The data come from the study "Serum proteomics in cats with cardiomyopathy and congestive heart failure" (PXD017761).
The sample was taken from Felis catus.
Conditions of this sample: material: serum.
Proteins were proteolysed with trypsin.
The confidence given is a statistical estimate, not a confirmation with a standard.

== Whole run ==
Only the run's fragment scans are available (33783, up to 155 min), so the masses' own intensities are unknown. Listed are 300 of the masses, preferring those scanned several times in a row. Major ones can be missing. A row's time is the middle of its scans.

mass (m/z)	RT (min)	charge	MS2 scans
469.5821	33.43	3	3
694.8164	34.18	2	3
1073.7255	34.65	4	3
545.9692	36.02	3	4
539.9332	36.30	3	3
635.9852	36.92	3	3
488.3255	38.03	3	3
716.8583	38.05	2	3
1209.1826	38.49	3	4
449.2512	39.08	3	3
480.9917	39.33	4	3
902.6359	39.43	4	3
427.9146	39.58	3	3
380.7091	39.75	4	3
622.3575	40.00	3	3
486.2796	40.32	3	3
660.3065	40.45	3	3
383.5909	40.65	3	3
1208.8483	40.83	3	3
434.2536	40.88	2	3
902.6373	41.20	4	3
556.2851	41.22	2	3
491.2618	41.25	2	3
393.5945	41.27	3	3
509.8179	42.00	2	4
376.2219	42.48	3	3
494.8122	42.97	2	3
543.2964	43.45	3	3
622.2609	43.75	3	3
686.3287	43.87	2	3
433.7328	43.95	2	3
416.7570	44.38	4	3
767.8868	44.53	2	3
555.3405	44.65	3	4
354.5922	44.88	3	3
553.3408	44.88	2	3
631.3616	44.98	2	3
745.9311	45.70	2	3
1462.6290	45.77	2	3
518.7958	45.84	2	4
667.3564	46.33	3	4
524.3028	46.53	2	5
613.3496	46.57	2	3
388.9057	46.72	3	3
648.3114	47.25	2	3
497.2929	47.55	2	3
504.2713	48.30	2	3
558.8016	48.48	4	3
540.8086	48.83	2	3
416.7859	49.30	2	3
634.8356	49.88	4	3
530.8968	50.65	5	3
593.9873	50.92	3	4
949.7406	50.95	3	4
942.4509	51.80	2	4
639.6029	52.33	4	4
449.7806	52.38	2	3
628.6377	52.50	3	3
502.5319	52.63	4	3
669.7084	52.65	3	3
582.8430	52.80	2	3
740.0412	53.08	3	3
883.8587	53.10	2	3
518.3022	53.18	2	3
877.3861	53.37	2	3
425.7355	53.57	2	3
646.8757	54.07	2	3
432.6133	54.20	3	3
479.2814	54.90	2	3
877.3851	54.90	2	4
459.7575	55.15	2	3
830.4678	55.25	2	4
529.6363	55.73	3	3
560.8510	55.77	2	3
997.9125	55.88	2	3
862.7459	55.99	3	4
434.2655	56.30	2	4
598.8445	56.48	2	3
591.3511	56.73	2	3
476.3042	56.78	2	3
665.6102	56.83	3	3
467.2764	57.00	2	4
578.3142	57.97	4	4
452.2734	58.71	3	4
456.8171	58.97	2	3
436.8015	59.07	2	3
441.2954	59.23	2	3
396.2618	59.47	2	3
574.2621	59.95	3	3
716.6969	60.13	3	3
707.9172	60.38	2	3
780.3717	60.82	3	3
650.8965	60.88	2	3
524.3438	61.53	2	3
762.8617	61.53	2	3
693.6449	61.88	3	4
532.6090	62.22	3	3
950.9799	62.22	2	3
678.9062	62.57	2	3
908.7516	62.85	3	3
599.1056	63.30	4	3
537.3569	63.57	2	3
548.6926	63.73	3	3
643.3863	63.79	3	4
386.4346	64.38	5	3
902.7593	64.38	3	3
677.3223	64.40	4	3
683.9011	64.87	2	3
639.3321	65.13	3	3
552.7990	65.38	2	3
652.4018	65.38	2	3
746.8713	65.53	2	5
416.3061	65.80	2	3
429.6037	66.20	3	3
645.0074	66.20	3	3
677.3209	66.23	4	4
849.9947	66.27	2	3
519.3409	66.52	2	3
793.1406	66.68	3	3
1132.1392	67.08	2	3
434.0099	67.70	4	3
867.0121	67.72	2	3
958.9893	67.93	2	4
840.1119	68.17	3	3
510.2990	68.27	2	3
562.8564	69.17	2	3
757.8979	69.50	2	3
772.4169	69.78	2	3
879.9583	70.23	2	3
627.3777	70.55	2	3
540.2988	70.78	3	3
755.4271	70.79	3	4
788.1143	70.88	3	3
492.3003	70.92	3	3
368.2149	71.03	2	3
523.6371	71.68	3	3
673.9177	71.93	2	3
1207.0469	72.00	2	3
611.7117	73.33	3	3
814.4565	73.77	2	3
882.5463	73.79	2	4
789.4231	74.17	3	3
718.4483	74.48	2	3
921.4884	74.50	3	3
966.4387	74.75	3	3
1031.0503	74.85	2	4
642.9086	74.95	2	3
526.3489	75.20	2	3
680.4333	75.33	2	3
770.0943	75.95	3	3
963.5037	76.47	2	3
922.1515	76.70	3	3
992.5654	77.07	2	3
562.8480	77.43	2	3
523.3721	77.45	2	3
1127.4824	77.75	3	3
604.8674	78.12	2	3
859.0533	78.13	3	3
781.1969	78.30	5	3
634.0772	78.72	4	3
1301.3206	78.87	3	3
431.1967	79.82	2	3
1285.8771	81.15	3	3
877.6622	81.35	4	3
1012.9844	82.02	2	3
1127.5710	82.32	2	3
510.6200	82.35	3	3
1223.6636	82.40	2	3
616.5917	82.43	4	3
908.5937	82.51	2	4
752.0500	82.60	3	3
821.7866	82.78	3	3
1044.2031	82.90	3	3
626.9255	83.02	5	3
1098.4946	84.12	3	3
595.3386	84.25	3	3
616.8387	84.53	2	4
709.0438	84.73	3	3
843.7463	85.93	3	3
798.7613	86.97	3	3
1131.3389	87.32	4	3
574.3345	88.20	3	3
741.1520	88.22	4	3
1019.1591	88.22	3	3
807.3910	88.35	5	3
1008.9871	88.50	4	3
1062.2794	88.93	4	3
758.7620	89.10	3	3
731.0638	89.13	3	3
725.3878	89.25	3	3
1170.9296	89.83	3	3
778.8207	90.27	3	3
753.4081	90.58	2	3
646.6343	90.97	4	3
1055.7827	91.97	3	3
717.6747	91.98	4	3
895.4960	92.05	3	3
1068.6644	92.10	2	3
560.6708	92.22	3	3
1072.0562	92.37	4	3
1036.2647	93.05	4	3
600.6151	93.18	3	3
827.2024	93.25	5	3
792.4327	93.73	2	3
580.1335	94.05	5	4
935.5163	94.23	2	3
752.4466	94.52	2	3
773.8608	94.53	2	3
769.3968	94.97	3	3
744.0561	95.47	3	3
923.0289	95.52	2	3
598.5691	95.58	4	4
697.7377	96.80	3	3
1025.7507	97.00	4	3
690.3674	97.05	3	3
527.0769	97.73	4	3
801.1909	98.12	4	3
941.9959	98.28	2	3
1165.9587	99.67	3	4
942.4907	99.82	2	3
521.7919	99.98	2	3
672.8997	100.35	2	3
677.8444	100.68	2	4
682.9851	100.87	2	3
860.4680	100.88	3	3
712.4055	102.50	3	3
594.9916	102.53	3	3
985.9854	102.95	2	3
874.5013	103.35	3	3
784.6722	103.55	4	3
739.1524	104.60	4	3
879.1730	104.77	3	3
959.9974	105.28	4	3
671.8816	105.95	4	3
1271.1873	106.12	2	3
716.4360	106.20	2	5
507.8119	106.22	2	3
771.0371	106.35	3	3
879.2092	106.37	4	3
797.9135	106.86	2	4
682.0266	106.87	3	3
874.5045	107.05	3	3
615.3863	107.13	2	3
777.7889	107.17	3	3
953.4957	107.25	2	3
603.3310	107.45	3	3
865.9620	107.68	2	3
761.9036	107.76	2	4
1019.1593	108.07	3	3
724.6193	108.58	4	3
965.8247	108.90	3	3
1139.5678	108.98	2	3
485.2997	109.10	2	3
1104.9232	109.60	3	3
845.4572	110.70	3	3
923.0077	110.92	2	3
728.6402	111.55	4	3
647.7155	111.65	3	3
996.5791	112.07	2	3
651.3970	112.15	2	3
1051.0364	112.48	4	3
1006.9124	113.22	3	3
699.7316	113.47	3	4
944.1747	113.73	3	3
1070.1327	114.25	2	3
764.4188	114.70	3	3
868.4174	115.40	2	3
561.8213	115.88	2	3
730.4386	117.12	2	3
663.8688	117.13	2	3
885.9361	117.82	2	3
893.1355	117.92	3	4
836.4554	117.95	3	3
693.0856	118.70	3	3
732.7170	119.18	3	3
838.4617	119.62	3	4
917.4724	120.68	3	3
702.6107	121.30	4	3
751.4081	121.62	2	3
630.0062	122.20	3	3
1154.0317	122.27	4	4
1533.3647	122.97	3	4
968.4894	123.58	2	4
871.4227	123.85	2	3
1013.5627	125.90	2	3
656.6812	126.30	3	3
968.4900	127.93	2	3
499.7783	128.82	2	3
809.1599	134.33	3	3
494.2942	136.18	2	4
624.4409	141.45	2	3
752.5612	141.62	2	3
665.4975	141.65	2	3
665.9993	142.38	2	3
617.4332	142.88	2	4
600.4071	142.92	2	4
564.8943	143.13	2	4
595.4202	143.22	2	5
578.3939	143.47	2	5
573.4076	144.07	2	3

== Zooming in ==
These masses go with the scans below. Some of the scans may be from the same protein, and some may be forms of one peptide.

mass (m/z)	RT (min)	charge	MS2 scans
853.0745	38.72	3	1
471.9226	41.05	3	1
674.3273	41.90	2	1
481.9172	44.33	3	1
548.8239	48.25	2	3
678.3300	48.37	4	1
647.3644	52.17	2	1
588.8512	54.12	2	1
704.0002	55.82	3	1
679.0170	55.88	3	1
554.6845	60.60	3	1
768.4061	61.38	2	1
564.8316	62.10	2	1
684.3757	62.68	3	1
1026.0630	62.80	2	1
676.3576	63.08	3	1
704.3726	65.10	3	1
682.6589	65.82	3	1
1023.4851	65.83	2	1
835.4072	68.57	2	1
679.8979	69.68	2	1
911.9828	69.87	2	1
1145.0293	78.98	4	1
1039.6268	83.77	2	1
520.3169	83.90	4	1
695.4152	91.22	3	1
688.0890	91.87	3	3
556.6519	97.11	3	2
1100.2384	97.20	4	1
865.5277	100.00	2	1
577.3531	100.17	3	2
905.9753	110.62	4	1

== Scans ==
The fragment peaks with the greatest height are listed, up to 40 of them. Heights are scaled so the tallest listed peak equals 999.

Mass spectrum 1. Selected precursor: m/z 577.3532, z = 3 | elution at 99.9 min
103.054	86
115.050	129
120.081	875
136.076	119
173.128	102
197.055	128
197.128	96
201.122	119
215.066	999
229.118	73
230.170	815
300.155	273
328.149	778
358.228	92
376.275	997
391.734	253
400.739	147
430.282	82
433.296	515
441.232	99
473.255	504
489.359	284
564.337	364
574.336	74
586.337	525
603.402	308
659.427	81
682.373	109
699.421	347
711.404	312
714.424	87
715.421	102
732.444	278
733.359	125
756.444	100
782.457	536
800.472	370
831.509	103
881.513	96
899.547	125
Candidate: [+229.1629]-QDLLTVVENLK[+229.1629], probability 0.99
Ion assignments: [(173.13, "internal TV-28"), (201.12, "internal TV"), (229.12, "internal DL"), (230.17, "cleaved tag"), (358.23, "b1"), (376.28, "y1"), (473.26, "b2"), (489.36, "y2"), (586.34, "b3"), (603.40, "y3"), (699.42, "b4"), (715.42, "y4-17"), (732.44, "y4"), (782.46, "b5-18"), (800.47, "b5"), (831.51, "y5")]

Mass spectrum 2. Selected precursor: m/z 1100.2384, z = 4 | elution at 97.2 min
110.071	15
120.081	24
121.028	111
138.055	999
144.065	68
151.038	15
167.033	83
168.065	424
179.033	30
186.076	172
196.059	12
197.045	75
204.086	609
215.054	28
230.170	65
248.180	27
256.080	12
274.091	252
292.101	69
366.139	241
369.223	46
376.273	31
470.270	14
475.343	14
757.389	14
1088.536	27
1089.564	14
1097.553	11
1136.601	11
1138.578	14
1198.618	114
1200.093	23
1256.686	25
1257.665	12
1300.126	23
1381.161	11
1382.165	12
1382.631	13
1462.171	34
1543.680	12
Candidate: [+229.1629]-FTN[+2204.7724]ETDSTVIVTWTPPR, probability 0.90
Ion assignments: [(120.08, "F immonium"), (138.06, "ox HexNAc fragment"), (144.07, "ox HexNAc fragment"), (168.07, "ox HexNAc-2H2O"), (186.08, "ox HexNAc-H2O"), (204.09, "ox HexNAc"), (230.17, "cleaved tag"), (274.09, "ox NeuAc-H2O"), (292.10, "ox NeuAc"), (366.14, "ox HexHexNAc"), (369.22, "y3"), (470.27, "y4"), (757.39, "y6"), (1198.62, "Y1^2"), (1256.69, "y11"), (1381.16, "Y3^2")]

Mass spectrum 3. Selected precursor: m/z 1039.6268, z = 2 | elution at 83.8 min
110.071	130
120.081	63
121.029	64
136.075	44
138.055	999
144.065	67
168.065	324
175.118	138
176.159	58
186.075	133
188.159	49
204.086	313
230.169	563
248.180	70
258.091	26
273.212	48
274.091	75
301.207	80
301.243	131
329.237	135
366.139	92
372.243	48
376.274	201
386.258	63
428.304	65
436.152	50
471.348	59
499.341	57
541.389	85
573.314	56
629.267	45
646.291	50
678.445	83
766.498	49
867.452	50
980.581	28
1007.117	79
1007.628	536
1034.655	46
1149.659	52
Candidate: [+229.1629]-VGLM[+15.9949]AIVDEATK[+229.1629]K[+229.1629], probability 0.90
Ion assignments: [(230.17, "cleaved tag"), (301.24, "a1"), (329.24, "b1"), (376.27, "y1"), (386.26, "b2"), (471.35, "a3"), (499.34, "b3"), (766.50, "b6-64"), (1007.63, "precursor-64^2"), (1034.66, "y5")]

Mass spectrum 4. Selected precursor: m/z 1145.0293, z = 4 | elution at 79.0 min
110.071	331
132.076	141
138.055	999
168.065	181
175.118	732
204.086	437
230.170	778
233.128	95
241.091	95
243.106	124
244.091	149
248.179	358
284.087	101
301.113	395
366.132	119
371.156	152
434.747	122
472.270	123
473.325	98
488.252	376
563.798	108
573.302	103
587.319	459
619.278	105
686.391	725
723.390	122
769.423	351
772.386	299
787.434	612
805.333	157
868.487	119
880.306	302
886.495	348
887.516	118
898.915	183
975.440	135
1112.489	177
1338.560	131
Candidate: [+229.1629]-EEVVTVGNSVDQGLNQPTGDSC[+57.0215]FDPYTVSHHAVGEEWER selected as M+3, probability 0.70 or [+229.1629]-EEVVTVGNSVDQGLN[+0.9840]QPTGDSC[+57.0215]FDPYTVSHHAVGEEWER selected as M+2, probability 0.10
The extra dalton could be deamidation or an isotope peak.
Ion assignments, assuming the first: [(110.07, "H immonium"), (175.12, "y1"), (230.17, "cleaved tag"), (243.11, "internal NQ"), (244.09, "internal DQ"), (301.11, "internal DQG"), (371.16, "internal PTGD"), (488.25, "b2"), (587.32, "b3"), (619.28, "y4"), (686.39, "b4"), (769.42, "b5-18"), (787.43, "b5"), (805.33, "y6"), (868.49, "b6-18"), (886.50, "b6"), (898.92, "y15^2"), (975.44, "y8"), (1112.49, "y9"), (1338.56, "y23^2")]

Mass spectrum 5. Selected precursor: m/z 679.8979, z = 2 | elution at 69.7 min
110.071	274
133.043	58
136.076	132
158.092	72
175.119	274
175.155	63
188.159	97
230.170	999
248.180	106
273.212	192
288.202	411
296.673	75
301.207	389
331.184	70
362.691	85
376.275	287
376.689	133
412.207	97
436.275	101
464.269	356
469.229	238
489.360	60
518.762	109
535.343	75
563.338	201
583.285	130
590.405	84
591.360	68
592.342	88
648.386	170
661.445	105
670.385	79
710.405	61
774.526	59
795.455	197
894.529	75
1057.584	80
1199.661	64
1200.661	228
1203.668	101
Candidate: [+229.1629]-YVAFNGTK[+229.1629] selected as M+1, probability 0.30 or [+229.1629]-YAVFNGTK[+229.1629] selected as M+1, probability 0.10
These differ by one swap of neighbours.
Ion assignments, assuming the first: [(136.08, "Y immonium"), (230.17, "cleaved tag"), (376.28, "y1"), (535.34, "a3"), (563.34, "b3"), (648.39, "y4"), (670.39, "precursor-18^2"), (710.41, "b4"), (795.46, "y5")]

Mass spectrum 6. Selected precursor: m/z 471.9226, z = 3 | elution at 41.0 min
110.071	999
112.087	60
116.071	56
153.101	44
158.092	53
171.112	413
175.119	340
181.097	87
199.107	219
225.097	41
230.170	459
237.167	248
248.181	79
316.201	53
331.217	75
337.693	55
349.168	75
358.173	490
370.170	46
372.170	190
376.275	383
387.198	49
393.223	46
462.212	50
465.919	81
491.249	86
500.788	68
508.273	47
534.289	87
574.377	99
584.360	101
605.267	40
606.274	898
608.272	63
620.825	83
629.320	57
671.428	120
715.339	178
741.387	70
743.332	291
Candidate: [+229.1629]-TC[+57.0215]DHPTPK[+229.1629], probability 0.99
Ion assignments: [(110.07, "H immonium"), (171.11, "internal PT-28"), (181.10, "internal PT-18"), (199.11, "internal PT"), (230.17, "cleaved tag"), (237.17, "y2^2"), (331.22, "b1"), (372.17, "b4^2"), (376.28, "y1"), (462.21, "b6-18^2"), (465.92, "precursor-18^3"), (491.25, "b2"), (574.38, "y3"), (606.27, "b3"), (671.43, "y4"), (715.34, "a4"), (743.33, "b4")]

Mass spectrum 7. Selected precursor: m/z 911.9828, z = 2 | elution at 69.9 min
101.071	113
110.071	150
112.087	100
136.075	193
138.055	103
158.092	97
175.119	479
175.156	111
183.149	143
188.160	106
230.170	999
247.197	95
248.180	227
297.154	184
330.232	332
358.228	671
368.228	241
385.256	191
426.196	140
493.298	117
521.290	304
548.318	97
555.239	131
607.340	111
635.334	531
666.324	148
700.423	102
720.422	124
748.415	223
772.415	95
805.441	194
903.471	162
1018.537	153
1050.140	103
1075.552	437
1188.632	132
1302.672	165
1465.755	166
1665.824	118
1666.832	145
Candidate: [+229.1629]-QYNIGPSASQYPLR, probability 0.99
Ion assignments: [(101.07, "Q immonium"), (112.09, "R-17 immonium"), (136.08, "Y immonium"), (158.09, "y1-17"), (175.12, "y1"), (230.17, "cleaved tag"), (330.23, "a1"), (358.23, "b1"), (368.23, "y3-17"), (385.26, "y3"), (493.30, "a2"), (521.29, "b2"), (548.32, "y4"), (607.34, "a3"), (635.33, "b3"), (720.42, "a4"), (748.42, "b4"), (805.44, "b5"), (903.47, "precursor-17^2"), (1018.54, "y9"), (1075.55, "y10"), (1188.63, "y11"), (1302.67, "y12"), (1465.76, "y13")]

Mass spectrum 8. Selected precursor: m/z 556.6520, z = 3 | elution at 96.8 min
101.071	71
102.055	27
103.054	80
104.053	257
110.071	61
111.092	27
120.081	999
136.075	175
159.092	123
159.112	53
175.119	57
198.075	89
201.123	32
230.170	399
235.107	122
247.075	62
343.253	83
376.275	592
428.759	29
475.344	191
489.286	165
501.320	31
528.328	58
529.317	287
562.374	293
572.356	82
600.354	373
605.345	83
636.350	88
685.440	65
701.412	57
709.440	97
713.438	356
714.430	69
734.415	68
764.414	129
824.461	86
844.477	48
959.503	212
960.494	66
Candidate: [+229.1629]-LGEALMDFSVK[+229.1629], probability 0.99
Ion assignments: [(102.06, "E immonium"), (104.05, "M immonium"), (120.08, "F immonium"), (230.17, "cleaved tag"), (235.11, "internal FS"), (247.08, "internal MD"), (343.25, "b1"), (376.28, "y1"), (475.34, "y2"), (501.32, "a3"), (529.32, "b3"), (562.37, "y3"), (572.36, "a4"), (600.35, "b4"), (685.44, "a5"), (709.44, "y4"), (713.44, "b5"), (844.48, "b6"), (959.50, "b7")]

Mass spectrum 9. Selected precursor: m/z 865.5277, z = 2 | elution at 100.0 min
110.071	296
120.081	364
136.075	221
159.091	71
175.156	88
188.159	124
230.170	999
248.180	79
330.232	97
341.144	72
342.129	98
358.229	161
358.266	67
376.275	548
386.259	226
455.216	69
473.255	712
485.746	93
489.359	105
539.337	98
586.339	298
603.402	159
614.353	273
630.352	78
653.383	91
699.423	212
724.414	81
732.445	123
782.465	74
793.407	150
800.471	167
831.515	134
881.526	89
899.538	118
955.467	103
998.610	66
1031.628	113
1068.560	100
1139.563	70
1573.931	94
Same neutral mass as scan 1, in a different charge state and at about the same time. Recurring here: that scan's b3, b4, b5, y1, y2, y3, y4 and y5.
Candidate: [+229.1629]-QDLLTVVENLK[+229.1629], probability 0.99
Ion assignments: [(230.17, "cleaved tag"), (330.23, "a1"), (358.23, "b1"), (358.27, "y1-18"), (376.28, "y1"), (473.26, "b2"), (489.36, "y2"), (586.34, "b3"), (603.40, "y3"), (699.42, "b4"), (732.45, "y4"), (782.47, "b5-18"), (800.47, "b5"), (831.52, "y5"), (881.53, "b6-18"), (899.54, "b6"), (998.61, "b7"), (1031.63, "y7")]

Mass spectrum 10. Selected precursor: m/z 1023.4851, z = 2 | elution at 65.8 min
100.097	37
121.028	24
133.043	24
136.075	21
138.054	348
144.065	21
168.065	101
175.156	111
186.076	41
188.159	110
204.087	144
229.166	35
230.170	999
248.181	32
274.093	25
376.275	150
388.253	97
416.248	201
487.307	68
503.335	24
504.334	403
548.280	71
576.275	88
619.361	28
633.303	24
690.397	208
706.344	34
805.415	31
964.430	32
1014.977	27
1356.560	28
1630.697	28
Candidate: [+229.1629]-WC[+57.0215]GTTENYDADQK[+229.1629], probability 0.99
Ion assignments: [(133.04, "C(cam) immonium"), (136.08, "Y immonium"), (230.17, "cleaved tag"), (376.28, "y1"), (388.25, "a1"), (416.25, "b1"), (487.31, "y2-17"), (504.33, "y2"), (548.28, "a2"), (576.28, "b2"), (619.36, "y3"), (633.30, "b3"), (690.40, "y4"), (805.42, "y5"), (964.43, "b6"), (1014.98, "precursor-17^2"), (1356.56, "b9"), (1630.70, "y12")]

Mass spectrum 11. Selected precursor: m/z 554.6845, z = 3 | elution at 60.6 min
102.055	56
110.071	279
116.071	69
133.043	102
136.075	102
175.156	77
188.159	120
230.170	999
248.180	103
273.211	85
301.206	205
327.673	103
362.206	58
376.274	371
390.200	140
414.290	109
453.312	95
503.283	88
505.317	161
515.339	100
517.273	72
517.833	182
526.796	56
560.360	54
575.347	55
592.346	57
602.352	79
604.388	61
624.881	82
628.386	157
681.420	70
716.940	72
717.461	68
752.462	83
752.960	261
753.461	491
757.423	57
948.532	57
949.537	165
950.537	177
Candidate: [+229.1629]-AIVDEATK[+229.1629]K[+229.1629], probability 0.99
Ion assignments: [(102.06, "E immonium"), (230.17, "cleaved tag"), (273.21, "a1"), (301.21, "b1"), (376.27, "y1"), (414.29, "b2"), (453.31, "y4^2"), (517.83, "y5^2"), (575.35, "y6^2"), (624.88, "y7^2"), (628.39, "b4"), (681.42, "y8^2"), (757.42, "b5")]

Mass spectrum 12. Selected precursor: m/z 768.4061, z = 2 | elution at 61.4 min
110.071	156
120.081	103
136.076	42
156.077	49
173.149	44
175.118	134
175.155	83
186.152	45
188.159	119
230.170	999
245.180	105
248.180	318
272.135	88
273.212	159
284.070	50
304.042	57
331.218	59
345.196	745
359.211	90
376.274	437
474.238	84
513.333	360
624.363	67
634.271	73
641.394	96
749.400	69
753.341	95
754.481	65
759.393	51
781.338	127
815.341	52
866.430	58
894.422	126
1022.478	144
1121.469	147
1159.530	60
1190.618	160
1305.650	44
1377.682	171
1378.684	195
Candidate: [+229.1629]-DEYNNFFK[+229.1629] selected as M+1, probability 0.25
Ion assignments: [(120.08, "F immonium"), (136.08, "Y immonium"), (230.17, "cleaved tag"), (345.20, "b1"), (376.27, "y1"), (474.24, "b2"), (759.39, "precursor-17^2"), (1159.53, "b7")]

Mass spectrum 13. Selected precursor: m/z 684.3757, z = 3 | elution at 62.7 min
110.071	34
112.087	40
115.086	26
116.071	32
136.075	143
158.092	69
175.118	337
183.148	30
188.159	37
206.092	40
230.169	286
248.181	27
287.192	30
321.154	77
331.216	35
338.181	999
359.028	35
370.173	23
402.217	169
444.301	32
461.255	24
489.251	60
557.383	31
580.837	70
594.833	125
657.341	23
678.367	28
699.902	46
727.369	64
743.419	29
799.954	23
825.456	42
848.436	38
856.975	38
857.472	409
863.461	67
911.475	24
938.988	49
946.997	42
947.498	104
Candidate: [+229.1629]-GDSPASSK[+229.1629]PISIDYR, probability 0.99
Ion assignments: [(112.09, "R-17 immonium"), (136.08, "Y immonium"), (158.09, "y1-17"), (175.12, "y1"), (230.17, "cleaved tag"), (287.19, "b1"), (321.15, "y2-17"), (338.18, "y2"), (402.22, "b2"), (461.26, "a3"), (489.25, "b3"), (594.83, "b8^2"), (657.34, "b5"), (678.37, "precursor-18^3"), (699.90, "b10^2"), (743.42, "b11^2"), (799.95, "b12^2"), (825.46, "y13^2"), (857.47, "b13^2"), (863.46, "y7")]

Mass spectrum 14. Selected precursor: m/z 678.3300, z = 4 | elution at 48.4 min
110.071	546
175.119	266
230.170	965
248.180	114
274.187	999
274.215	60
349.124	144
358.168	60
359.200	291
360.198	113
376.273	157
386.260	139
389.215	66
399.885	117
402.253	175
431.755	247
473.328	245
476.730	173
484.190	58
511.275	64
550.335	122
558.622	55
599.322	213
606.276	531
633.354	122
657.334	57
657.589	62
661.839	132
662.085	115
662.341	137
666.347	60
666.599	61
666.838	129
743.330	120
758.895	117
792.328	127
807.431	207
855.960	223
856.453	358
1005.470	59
Candidate: [+229.1629]-TC[+57.0215]DHPK[+229.1629]PQHGGPFC[+57.0215]AGDDVR selected as M+1, probability 0.90
Ion assignments: [(110.07, "H immonium"), (175.12, "y1"), (230.17, "cleaved tag"), (274.19, "y2"), (389.22, "y3"), (399.89, "b6^3"), (558.62, "b11^3"), (599.32, "b6^2"), (606.28, "b3"), (743.33, "b4"), (792.33, "y7")]

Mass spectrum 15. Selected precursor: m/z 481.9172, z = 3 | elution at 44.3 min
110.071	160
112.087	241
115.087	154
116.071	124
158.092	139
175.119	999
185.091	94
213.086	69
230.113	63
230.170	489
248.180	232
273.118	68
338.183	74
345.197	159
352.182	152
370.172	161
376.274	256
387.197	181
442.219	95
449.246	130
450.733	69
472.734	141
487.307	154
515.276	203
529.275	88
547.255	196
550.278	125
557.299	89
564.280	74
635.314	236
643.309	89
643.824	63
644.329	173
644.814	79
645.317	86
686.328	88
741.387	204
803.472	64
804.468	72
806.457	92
Candidate: [+229.1629]-DSDRPSGIPDR, probability 0.75
Ion assignments: [(112.09, "R-17 immonium"), (158.09, "y1-17"), (175.12, "y1"), (185.09, "internal PS"), (213.09, "internal PD"), (230.17, "cleaved tag"), (273.12, "y2-17"), (345.20, "b1"), (352.18, "b4^2"), (370.17, "y3-17"), (387.20, "y3"), (449.25, "y8^2"), (472.73, "b7^2"), (529.28, "b8^2"), (547.26, "b3"), (550.28, "y10^2"), (557.30, "y5"), (635.31, "b10^2"), (644.33, "y6"), (686.33, "b4-17"), (741.39, "y7")]

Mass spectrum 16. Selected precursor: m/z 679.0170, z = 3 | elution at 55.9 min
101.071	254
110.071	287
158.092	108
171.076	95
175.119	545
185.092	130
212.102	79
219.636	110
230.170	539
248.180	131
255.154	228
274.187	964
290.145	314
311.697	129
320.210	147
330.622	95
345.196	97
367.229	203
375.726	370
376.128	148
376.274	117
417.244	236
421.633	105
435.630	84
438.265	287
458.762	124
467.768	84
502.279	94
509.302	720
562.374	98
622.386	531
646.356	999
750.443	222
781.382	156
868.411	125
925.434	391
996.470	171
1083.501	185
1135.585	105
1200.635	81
Candidate: [+229.1629]-HAALQTTSAGSGSFTDVR, probability 0.99
Ion assignments: [(101.07, "Q immonium"), (110.07, "H immonium"), (158.09, "y1-17"), (175.12, "y1"), (219.64, "b2^2"), (230.17, "cleaved tag"), (255.15, "b3^2"), (274.19, "y2"), (311.70, "b4^2"), (367.23, "b1"), (375.73, "b5^2"), (417.24, "b6-18^2"), (438.27, "b2"), (467.77, "b7-18^2"), (509.30, "b3"), (622.39, "b4"), (750.44, "b5"), (781.38, "y7"), (868.41, "y8"), (925.43, "y9"), (996.47, "y10"), (1083.50, "y11")]

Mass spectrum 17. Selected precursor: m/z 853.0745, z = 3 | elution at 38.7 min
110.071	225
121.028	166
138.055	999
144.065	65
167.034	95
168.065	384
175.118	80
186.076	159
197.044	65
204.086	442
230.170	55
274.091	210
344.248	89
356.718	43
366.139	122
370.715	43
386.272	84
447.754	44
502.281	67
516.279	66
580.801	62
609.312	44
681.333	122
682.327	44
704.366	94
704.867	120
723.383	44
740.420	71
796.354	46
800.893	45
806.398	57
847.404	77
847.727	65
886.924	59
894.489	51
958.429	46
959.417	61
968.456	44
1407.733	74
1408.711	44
Candidate: [+229.1629]-RPGAEPGHEGSTGHYNQYSQR, probability 0.90
Ion assignments: [(110.07, "H immonium"), (175.12, "y1"), (230.17, "cleaved tag"), (370.72, "b5^2"), (386.27, "b1"), (447.75, "b7^2"), (516.28, "b8^2"), (580.80, "b9^2"), (609.31, "b10^2"), (681.33, "y5"), (740.42, "b5"), (847.40, "precursor-17^3"), (894.49, "b7"), (958.43, "y7")]

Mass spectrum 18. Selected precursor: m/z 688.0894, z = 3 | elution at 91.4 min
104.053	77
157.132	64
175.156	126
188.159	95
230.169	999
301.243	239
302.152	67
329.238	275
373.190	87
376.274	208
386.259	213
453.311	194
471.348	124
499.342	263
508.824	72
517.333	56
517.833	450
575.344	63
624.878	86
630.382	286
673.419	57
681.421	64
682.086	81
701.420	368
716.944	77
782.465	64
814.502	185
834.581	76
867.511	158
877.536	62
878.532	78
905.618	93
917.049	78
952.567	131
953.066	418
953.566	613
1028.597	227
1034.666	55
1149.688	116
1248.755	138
Compared with scan 3, this peptide measures about 15.99 Da lighter. Recurring here: scan 3's b1, b2, b3, y1 and y5.
Candidate: [+229.1629]-VGLMAIVDEATK[+229.1629]K[+229.1629], probability 0.99
Ion assignments: [(104.05, "M immonium"), (230.17, "cleaved tag"), (301.24, "a1"), (302.15, "internal GLM"), (329.24, "b1"), (373.19, "internal GLMA"), (376.27, "y1"), (386.26, "b2"), (453.31, "y4^2"), (471.35, "a3"), (499.34, "b3"), (508.82, "y5-18^2"), (517.83, "y5^2"), (575.34, "y6^2"), (624.88, "y7^2"), (630.38, "b4"), (681.42, "y8^2"), (682.09, "precursor-18^3"), (701.42, "b5"), (716.94, "y9^2"), (782.47, "y10^2"), (814.50, "b6"), (834.58, "y3"), (867.51, "y12^2"), (905.62, "y4"), (1028.60, "b8"), (1034.67, "y5"), (1149.69, "y6"), (1248.76, "y7")]

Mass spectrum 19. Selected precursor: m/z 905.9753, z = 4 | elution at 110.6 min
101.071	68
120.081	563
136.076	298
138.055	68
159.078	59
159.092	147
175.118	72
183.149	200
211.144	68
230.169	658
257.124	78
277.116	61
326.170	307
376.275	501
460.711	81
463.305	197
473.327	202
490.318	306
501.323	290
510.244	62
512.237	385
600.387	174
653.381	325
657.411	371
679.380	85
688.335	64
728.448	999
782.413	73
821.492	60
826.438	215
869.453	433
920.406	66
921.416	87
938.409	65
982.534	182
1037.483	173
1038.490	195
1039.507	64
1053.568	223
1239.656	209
Candidate: [+229.1629]-SALVGAPLDADVNEEGVQQALNFALSEYNK[+229.1629], probability 0.90
Ion assignments: [(101.07, "Q immonium"), (120.08, "F immonium"), (136.08, "Y immonium"), (183.15, "internal PL-28"), (211.14, "internal PL"), (230.17, "cleaved tag"), (257.12, "internal QQ"), (326.17, "internal PLD"), (376.28, "y1"), (473.33, "a3"), (490.32, "y2"), (501.32, "b3"), (600.39, "b4"), (653.38, "y3"), (657.41, "b5"), (728.45, "b6"), (782.41, "y4"), (869.45, "y5"), (982.53, "y6"), (1053.57, "y7"), (1239.66, "b11")]

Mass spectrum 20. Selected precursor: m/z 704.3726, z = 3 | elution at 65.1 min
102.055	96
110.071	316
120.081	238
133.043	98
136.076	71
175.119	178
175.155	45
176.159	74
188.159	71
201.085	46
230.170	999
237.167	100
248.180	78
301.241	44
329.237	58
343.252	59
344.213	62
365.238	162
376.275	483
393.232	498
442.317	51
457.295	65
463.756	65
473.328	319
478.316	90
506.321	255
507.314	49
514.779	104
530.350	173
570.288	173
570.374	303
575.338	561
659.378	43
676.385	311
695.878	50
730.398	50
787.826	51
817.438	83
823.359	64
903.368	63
Candidate: [+229.1629]-NIIC[+57.0215]SHGQWSEPPK[+229.1629], probability 0.99
Ion assignments: [(102.06, "E immonium"), (110.07, "H immonium"), (133.04, "C(cam) immonium"), (230.17, "cleaved tag"), (237.17, "y2^2"), (344.21, "b1"), (376.28, "y1"), (457.30, "b2"), (473.33, "y2"), (570.29, "b8^2"), (570.37, "b3"), (730.40, "b4"), (817.44, "b5")]

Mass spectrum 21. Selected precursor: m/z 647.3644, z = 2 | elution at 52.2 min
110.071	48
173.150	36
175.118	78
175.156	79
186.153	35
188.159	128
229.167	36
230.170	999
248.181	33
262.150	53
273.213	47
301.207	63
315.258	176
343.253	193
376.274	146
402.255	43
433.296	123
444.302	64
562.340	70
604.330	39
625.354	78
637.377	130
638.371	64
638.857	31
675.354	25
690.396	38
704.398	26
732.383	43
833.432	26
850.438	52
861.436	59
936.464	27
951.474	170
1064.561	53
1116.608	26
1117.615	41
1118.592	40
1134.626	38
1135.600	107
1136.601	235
Candidate: [+229.1629]-ITC[+57.0215]QEGK[+229.1629], probability 0.99
Ion assignments: [(230.17, "cleaved tag"), (315.26, "a1"), (343.25, "b1"), (376.27, "y1"), (433.30, "y2"), (444.30, "b2"), (562.34, "y3"), (604.33, "b3"), (638.86, "precursor-17^2"), (690.40, "y4"), (704.40, "a4"), (732.38, "b4"), (833.43, "a5"), (861.44, "b5"), (951.47, "y6")]

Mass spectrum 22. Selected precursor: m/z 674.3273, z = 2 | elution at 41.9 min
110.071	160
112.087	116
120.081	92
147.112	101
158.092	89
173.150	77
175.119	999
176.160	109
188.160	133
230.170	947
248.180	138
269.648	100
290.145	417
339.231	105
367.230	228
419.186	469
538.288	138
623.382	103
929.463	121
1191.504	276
Candidate: [+229.1629]-HGNIYDEDR, probability 0.99
Ion assignments: [(110.07, "H immonium"), (112.09, "R-17 immonium"), (158.09, "y1-17"), (175.12, "y1"), (230.17, "cleaved tag"), (290.15, "y2"), (339.23, "a1"), (367.23, "b1"), (419.19, "y3"), (538.29, "b3"), (929.46, "b6")]

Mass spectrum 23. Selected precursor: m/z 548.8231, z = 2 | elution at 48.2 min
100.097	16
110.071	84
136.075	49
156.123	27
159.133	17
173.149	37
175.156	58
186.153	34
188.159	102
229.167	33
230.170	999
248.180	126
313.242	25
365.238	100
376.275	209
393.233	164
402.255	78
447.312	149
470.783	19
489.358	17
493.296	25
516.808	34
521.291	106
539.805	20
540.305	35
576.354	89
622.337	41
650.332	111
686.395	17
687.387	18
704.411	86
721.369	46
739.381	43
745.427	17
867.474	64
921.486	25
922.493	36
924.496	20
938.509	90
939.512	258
Candidate: unknown

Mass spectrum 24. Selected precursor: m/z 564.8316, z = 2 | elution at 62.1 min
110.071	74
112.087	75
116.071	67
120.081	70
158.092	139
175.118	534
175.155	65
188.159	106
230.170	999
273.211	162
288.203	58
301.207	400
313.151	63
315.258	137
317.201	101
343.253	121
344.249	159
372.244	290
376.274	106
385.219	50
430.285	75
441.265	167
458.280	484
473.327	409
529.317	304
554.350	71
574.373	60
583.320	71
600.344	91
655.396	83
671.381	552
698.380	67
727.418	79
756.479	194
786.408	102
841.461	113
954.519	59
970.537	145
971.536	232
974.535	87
Candidate: [+229.1629]-LDAPTNLR, probability 0.99
Ion assignments: [(112.09, "R-17 immonium"), (158.09, "y1-17"), (175.12, "y1"), (230.17, "cleaved tag"), (288.20, "y2"), (313.15, "internal PTN"), (315.26, "a1"), (343.25, "b1"), (385.22, "y3-17"), (430.29, "a2"), (458.28, "b2"), (529.32, "b3"), (583.32, "y5-17"), (600.34, "y5"), (671.38, "y6"), (727.42, "b5"), (786.41, "y7"), (841.46, "b6")]

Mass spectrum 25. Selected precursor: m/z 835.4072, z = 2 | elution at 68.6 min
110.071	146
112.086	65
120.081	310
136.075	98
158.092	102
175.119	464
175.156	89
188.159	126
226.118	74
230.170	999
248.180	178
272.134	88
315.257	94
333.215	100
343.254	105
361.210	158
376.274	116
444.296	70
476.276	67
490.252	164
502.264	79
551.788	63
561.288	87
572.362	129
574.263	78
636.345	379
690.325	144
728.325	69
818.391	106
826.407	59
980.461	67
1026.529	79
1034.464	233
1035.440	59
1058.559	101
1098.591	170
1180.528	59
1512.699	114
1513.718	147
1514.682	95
Candidate: [+229.1629]-MEAEQTDLSFNR, probability 0.99
Ion assignments: [(112.09, "R-17 immonium"), (120.08, "F immonium"), (158.09, "y1-17"), (175.12, "y1"), (230.17, "cleaved tag"), (272.13, "y2-17"), (333.22, "a1"), (361.21, "b1"), (490.25, "b2"), (561.29, "b3"), (636.35, "y5"), (690.33, "b4"), (818.39, "b5"), (826.41, "precursor-18^2"), (1034.46, "b7")]

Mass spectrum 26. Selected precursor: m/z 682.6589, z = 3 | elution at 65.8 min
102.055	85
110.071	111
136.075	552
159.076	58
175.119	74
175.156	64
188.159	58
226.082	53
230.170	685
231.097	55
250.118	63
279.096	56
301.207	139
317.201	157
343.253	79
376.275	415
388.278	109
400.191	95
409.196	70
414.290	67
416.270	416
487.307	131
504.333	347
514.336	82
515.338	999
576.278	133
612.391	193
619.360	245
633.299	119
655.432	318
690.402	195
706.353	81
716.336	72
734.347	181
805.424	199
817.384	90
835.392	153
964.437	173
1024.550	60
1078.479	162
Same neutral mass as scan 10, at another charge and at about the same time. The peaks in common include scan 10's b2, b3, b6, y1, y2, y3, y4 and y5.
Candidate: [+229.1629]-WC[+57.0215]GTTENYDADQK[+229.1629], probability 0.99
Ion assignments: [(102.06, "E immonium"), (136.08, "Y immonium"), (159.08, "internal GT"), (230.17, "cleaved tag"), (231.10, "internal TE"), (279.10, "internal YD"), (376.28, "y1"), (487.31, "y2-17"), (504.33, "y2"), (576.28, "b2"), (619.36, "y3"), (633.30, "b3"), (690.40, "y4"), (706.35, "a4"), (716.34, "b4-18"), (734.35, "b4"), (805.42, "y5"), (817.38, "b5-18"), (835.39, "b5"), (964.44, "b6"), (1078.48, "b7")]

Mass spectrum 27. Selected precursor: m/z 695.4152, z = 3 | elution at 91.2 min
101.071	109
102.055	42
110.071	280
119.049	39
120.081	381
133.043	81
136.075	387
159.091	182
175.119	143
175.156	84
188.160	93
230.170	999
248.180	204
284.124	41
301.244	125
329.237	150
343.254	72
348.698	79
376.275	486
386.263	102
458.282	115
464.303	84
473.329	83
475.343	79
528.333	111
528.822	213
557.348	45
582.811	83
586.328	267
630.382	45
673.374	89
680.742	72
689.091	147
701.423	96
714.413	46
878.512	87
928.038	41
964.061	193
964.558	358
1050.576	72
Compared with scan 18, this peptide measures about 21.98 Da heavier. The peaks in common include scan 18's b1, b2, b4, b5 and y1. Shifted by that mass, divided by the ion's charge: scan 18's y5^2 to 528.82, y6^2 to 586.33, y12^2 to 878.51.
Candidate: [+229.1629]-VGLMAIVDEATK[+229.1629]K[+229.1629], carrying a sodium ion in place of a proton (+21.982 Da) at an undetermined site, probability 0.90
Ion assignments: [(230.17, "cleaved tag"), (301.24, "a1"), (329.24, "b1"), (376.28, "y1"), (386.26, "b2"), (528.82, "y5^2"), (586.33, "y6^2"), (630.38, "b4"), (701.42, "b5"), (878.51, "y12^2")]

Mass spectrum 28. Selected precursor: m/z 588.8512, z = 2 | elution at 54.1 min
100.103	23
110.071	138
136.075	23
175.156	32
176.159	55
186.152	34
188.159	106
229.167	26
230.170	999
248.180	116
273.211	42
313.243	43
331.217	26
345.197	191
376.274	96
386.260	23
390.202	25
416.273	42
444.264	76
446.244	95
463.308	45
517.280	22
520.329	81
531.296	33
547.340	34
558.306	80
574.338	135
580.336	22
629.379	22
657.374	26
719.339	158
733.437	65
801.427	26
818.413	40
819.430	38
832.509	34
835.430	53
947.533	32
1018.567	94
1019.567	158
Candidate: [+229.1629]-AGIGEGSK[+229.1629], probability 0.20 or [+229.1629]-AQ[+0.9840]QVGSK[+229.1629], probability 0.20 or [+229.1629]-AQQ[+0.9840]VGSK[+229.1629], probability 0.15
Ion assignments, assuming the first: [(230.17, "cleaved tag"), (273.21, "a1"), (376.27, "y1"), (463.31, "y2"), (520.33, "y3"), (580.34, "precursor-17^2"), (629.38, "a5"), (657.37, "b5"), (801.43, "b7")]

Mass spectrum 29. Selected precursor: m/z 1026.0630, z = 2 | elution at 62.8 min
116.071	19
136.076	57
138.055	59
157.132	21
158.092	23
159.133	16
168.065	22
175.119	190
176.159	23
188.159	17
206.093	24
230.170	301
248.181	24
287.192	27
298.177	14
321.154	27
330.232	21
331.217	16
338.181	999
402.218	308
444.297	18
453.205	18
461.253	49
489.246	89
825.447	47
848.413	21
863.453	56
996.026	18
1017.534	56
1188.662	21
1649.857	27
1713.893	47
Same neutral mass as scan 13, in a different charge state and at about the same time. Recurring here: that scan's b1, b2, b3, y1, y2, y7 and y13^2.
Candidate: [+229.1629]-GDSPASSK[+229.1629]PISIDYR, probability 0.99
Ion assignments: [(136.08, "Y immonium"), (158.09, "y1-17"), (175.12, "y1"), (230.17, "cleaved tag"), (287.19, "b1"), (298.18, "internal PIS"), (321.15, "y2-17"), (338.18, "y2"), (402.22, "b2"), (453.21, "y3"), (461.25, "a3"), (489.25, "b3"), (825.45, "y13^2"), (863.45, "y7"), (1017.53, "precursor-17^2"), (1188.66, "b8")]

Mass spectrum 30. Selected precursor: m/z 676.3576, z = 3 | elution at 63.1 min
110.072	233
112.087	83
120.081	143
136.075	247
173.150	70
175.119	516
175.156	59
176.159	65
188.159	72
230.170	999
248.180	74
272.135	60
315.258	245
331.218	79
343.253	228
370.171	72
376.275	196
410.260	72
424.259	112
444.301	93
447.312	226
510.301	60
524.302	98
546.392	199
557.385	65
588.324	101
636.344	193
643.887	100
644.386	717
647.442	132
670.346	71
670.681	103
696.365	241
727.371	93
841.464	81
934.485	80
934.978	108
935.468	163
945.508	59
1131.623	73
Candidate: [+229.1629]-K[+229.1629]MEAEQTDLSFNR, probability 0.90
Ion assignments: [(112.09, "R-17 immonium"), (120.08, "F immonium"), (175.12, "y1"), (230.17, "cleaved tag"), (272.14, "y2-17"), (424.26, "b3^2"), (524.30, "b5^2"), (588.32, "b6^2"), (636.34, "y5"), (670.68, "precursor-17^3"), (696.37, "b8^2")]

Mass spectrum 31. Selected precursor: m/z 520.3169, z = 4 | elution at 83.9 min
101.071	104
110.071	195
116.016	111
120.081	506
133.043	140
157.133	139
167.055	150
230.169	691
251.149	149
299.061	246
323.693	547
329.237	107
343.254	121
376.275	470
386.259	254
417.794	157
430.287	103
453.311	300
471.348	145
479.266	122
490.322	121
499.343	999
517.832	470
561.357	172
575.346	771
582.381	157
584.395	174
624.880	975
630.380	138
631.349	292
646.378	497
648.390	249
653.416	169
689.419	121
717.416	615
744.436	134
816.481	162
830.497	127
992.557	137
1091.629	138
Same neutral mass as scan 3, in a different charge state and at about the same time. Recurring here: that scan's b1, b2, b3 and y1.
Candidate: [+229.1629]-VGLM[+15.9949]AIVDEATK[+229.1629]K[+229.1629], probability 0.99
Ion assignments: [(230.17, "cleaved tag"), (329.24, "b1"), (376.28, "y1"), (386.26, "b2"), (417.79, "y3^2"), (453.31, "y4^2"), (471.35, "a3"), (499.34, "b3"), (517.83, "y5^2"), (575.35, "y6^2"), (582.38, "b4-64"), (624.88, "y7^2"), (646.38, "b4"), (653.42, "b5-64"), (689.42, "a5"), (717.42, "b5"), (830.50, "b6")]

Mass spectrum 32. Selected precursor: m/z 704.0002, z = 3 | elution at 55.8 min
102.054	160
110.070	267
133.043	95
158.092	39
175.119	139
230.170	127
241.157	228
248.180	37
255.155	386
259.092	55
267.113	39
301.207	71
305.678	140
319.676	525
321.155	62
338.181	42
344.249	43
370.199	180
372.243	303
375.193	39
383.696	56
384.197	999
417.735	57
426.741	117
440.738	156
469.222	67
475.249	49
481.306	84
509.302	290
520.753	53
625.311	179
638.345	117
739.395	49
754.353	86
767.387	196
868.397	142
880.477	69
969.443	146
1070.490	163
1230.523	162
Candidate: [+229.1629]-AAHEEIC[+57.0215]TTNEGVMYR, probability 0.99
Ion assignments: [(102.05, "E immonium"), (110.07, "H immonium"), (133.04, "C(cam) immonium"), (158.09, "y1-17"), (175.12, "y1"), (230.17, "cleaved tag"), (255.16, "b3^2"), (259.09, "internal EE"), (301.21, "b1"), (319.68, "b4^2"), (321.16, "y2-17"), (338.18, "y2"), (344.25, "a2"), (372.24, "b2"), (375.19, "b5-18^2"), (384.20, "b5^2"), (440.74, "b6^2"), (469.22, "y3"), (481.31, "a3"), (509.30, "b3"), (520.75, "b7^2"), (625.31, "y5"), (638.35, "b4"), (739.40, "a5"), (754.35, "y6"), (767.39, "b5"), (868.40, "y7"), (880.48, "b6"), (969.44, "y8"), (1070.49, "y9"), (1230.52, "y10")]

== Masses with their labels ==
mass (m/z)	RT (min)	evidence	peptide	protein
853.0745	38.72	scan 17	[+229.1629]-RPGAEPGHEGSTGHYNQYSQR	FN1
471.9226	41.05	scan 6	[+229.1629]-TC[+57.0215]DHPTPK[+229.1629]	CFP
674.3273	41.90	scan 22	[+229.1629]-HGNIYDEDR	Sushi domain-containing protein (A0ABI7WAM4)
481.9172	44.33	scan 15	[+229.1629]-DSDRPSGIPDR (uncertain)	-
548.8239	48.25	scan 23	unknown	-
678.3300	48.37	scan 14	[+229.1629]-TC[+57.0215]DHPK[+229.1629]PQHGGPFC[+57.0215]AGDDVR selected as M+1	CFP
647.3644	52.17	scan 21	[+229.1629]-ITC[+57.0215]QEGK[+229.1629]	Sushi domain-containing protein (A0ABI7WAM4)
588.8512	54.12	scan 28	[+229.1629]-AGIGEGSK[+229.1629] (only a guess)	-
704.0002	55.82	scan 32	[+229.1629]-AAHEEIC[+57.0215]TTNEGVMYR	FN1
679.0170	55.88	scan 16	[+229.1629]-HAALQTTSAGSGSFTDVR	FN1
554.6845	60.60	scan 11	[+229.1629]-AIVDEATK[+229.1629]K[+229.1629]	APOA1
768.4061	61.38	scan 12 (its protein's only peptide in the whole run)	[+229.1629]-DEYNNFFK[+229.1629] selected as M+1 (only a guess)	NEB, if the peptide is right (rests on one peptide)
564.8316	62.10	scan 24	[+229.1629]-LDAPTNLR	FN1
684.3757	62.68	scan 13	[+229.1629]-GDSPASSK[+229.1629]PISIDYR	FN1
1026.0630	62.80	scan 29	[+229.1629]-GDSPASSK[+229.1629]PISIDYR	FN1
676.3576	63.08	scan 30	[+229.1629]-K[+229.1629]MEAEQTDLSFNR	B2M
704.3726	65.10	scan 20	[+229.1629]-NIIC[+57.0215]SHGQWSEPPK[+229.1629]	Sushi domain-containing protein (A0ABI7WAM4)
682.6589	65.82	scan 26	[+229.1629]-WC[+57.0215]GTTENYDADQK[+229.1629]	FN1
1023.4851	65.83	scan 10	[+229.1629]-WC[+57.0215]GTTENYDADQK[+229.1629]	FN1
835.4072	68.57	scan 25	[+229.1629]-MEAEQTDLSFNR	B2M
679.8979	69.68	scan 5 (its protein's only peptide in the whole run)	[+229.1629]-YVAFNGTK[+229.1629] selected as M+1 (only a guess)	NFASC, if the peptide is right (rests on one peptide)
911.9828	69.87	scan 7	[+229.1629]-QYNIGPSASQYPLR	FN1
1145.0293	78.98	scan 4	[+229.1629]-EEVVTVGNSVDQGLNQPTGDSC[+57.0215]FDPYTVSHHAVGEEWER selected as M+3 (uncertain)	FN1, if the peptide is right
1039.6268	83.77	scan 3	[+229.1629]-VGLM[+15.9949]AIVDEATK[+229.1629]K[+229.1629]	APOA1
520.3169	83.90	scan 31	[+229.1629]-VGLM[+15.9949]AIVDEATK[+229.1629]K[+229.1629]	APOA1
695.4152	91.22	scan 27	[+229.1629]-VGLMAIVDEATK[+229.1629]K[+229.1629] with a sodium ion in place of a proton (+21.982 Da) (unlocalised)	APOA1
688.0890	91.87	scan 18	[+229.1629]-VGLMAIVDEATK[+229.1629]K[+229.1629]	APOA1
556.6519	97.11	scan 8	[+229.1629]-LGEALMDFSVK[+229.1629]	SERPING1
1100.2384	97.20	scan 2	[+229.1629]-FTN[+2204.7724]ETDSTVIVTWTPPR	FN1
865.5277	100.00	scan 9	[+229.1629]-QDLLTVVENLK[+229.1629]	SERPING1
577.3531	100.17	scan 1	[+229.1629]-QDLLTVVENLK[+229.1629]	SERPING1
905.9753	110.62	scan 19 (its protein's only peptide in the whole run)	[+229.1629]-SALVGAPLDADVNEEGVQQALNFALSEYNK[+229.1629]	CST3 (rests on one peptide)

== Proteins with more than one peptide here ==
- Scans 1, 8 and 9: 2 peptides of Serpin domain-containing protein (SERPING1, A0ABI7Y7Z6). These scans cover residues 154-164 and 419-429 of its 512 residues.
- Scans 2, 7, 10, 13, 16, 17, 24, 26, 29 and 32: 8 peptides of Fibronectin (FN1, A0ABI7ZSN8). These scans cover residues 273-290, 445-457, 464-479, 997-1021, 1041-1054, 1525-1539 and 2334-2354 of its 2384 residues. Scan 4 may belong here too.
- Scans 3, 11, 18, 27 and 31: 2 peptides of Apolipoprotein A-I (APOA1, A0ABI7YH13). These scans cover residues 300-312 of its 316 residues.
- Scans 6 and 14: 2 peptides of Complement factor properdin (CFP, A0ABI7W0Q3). These scans cover residues 163-170 and 284-303 of its 470 residues.
- Scans 20, 21 and 22: 3 peptides of Sushi domain-containing protein (LOC101085428, A0ABI7WAM4). These scans cover residues 97-105, 256-269 and 323-329 of its 340 residues.
- Scans 25 and 30: 2 peptides of Beta-2-microglobulin (B2M, Q5MGS7). These scans cover residues 65-77 of its 118 residues.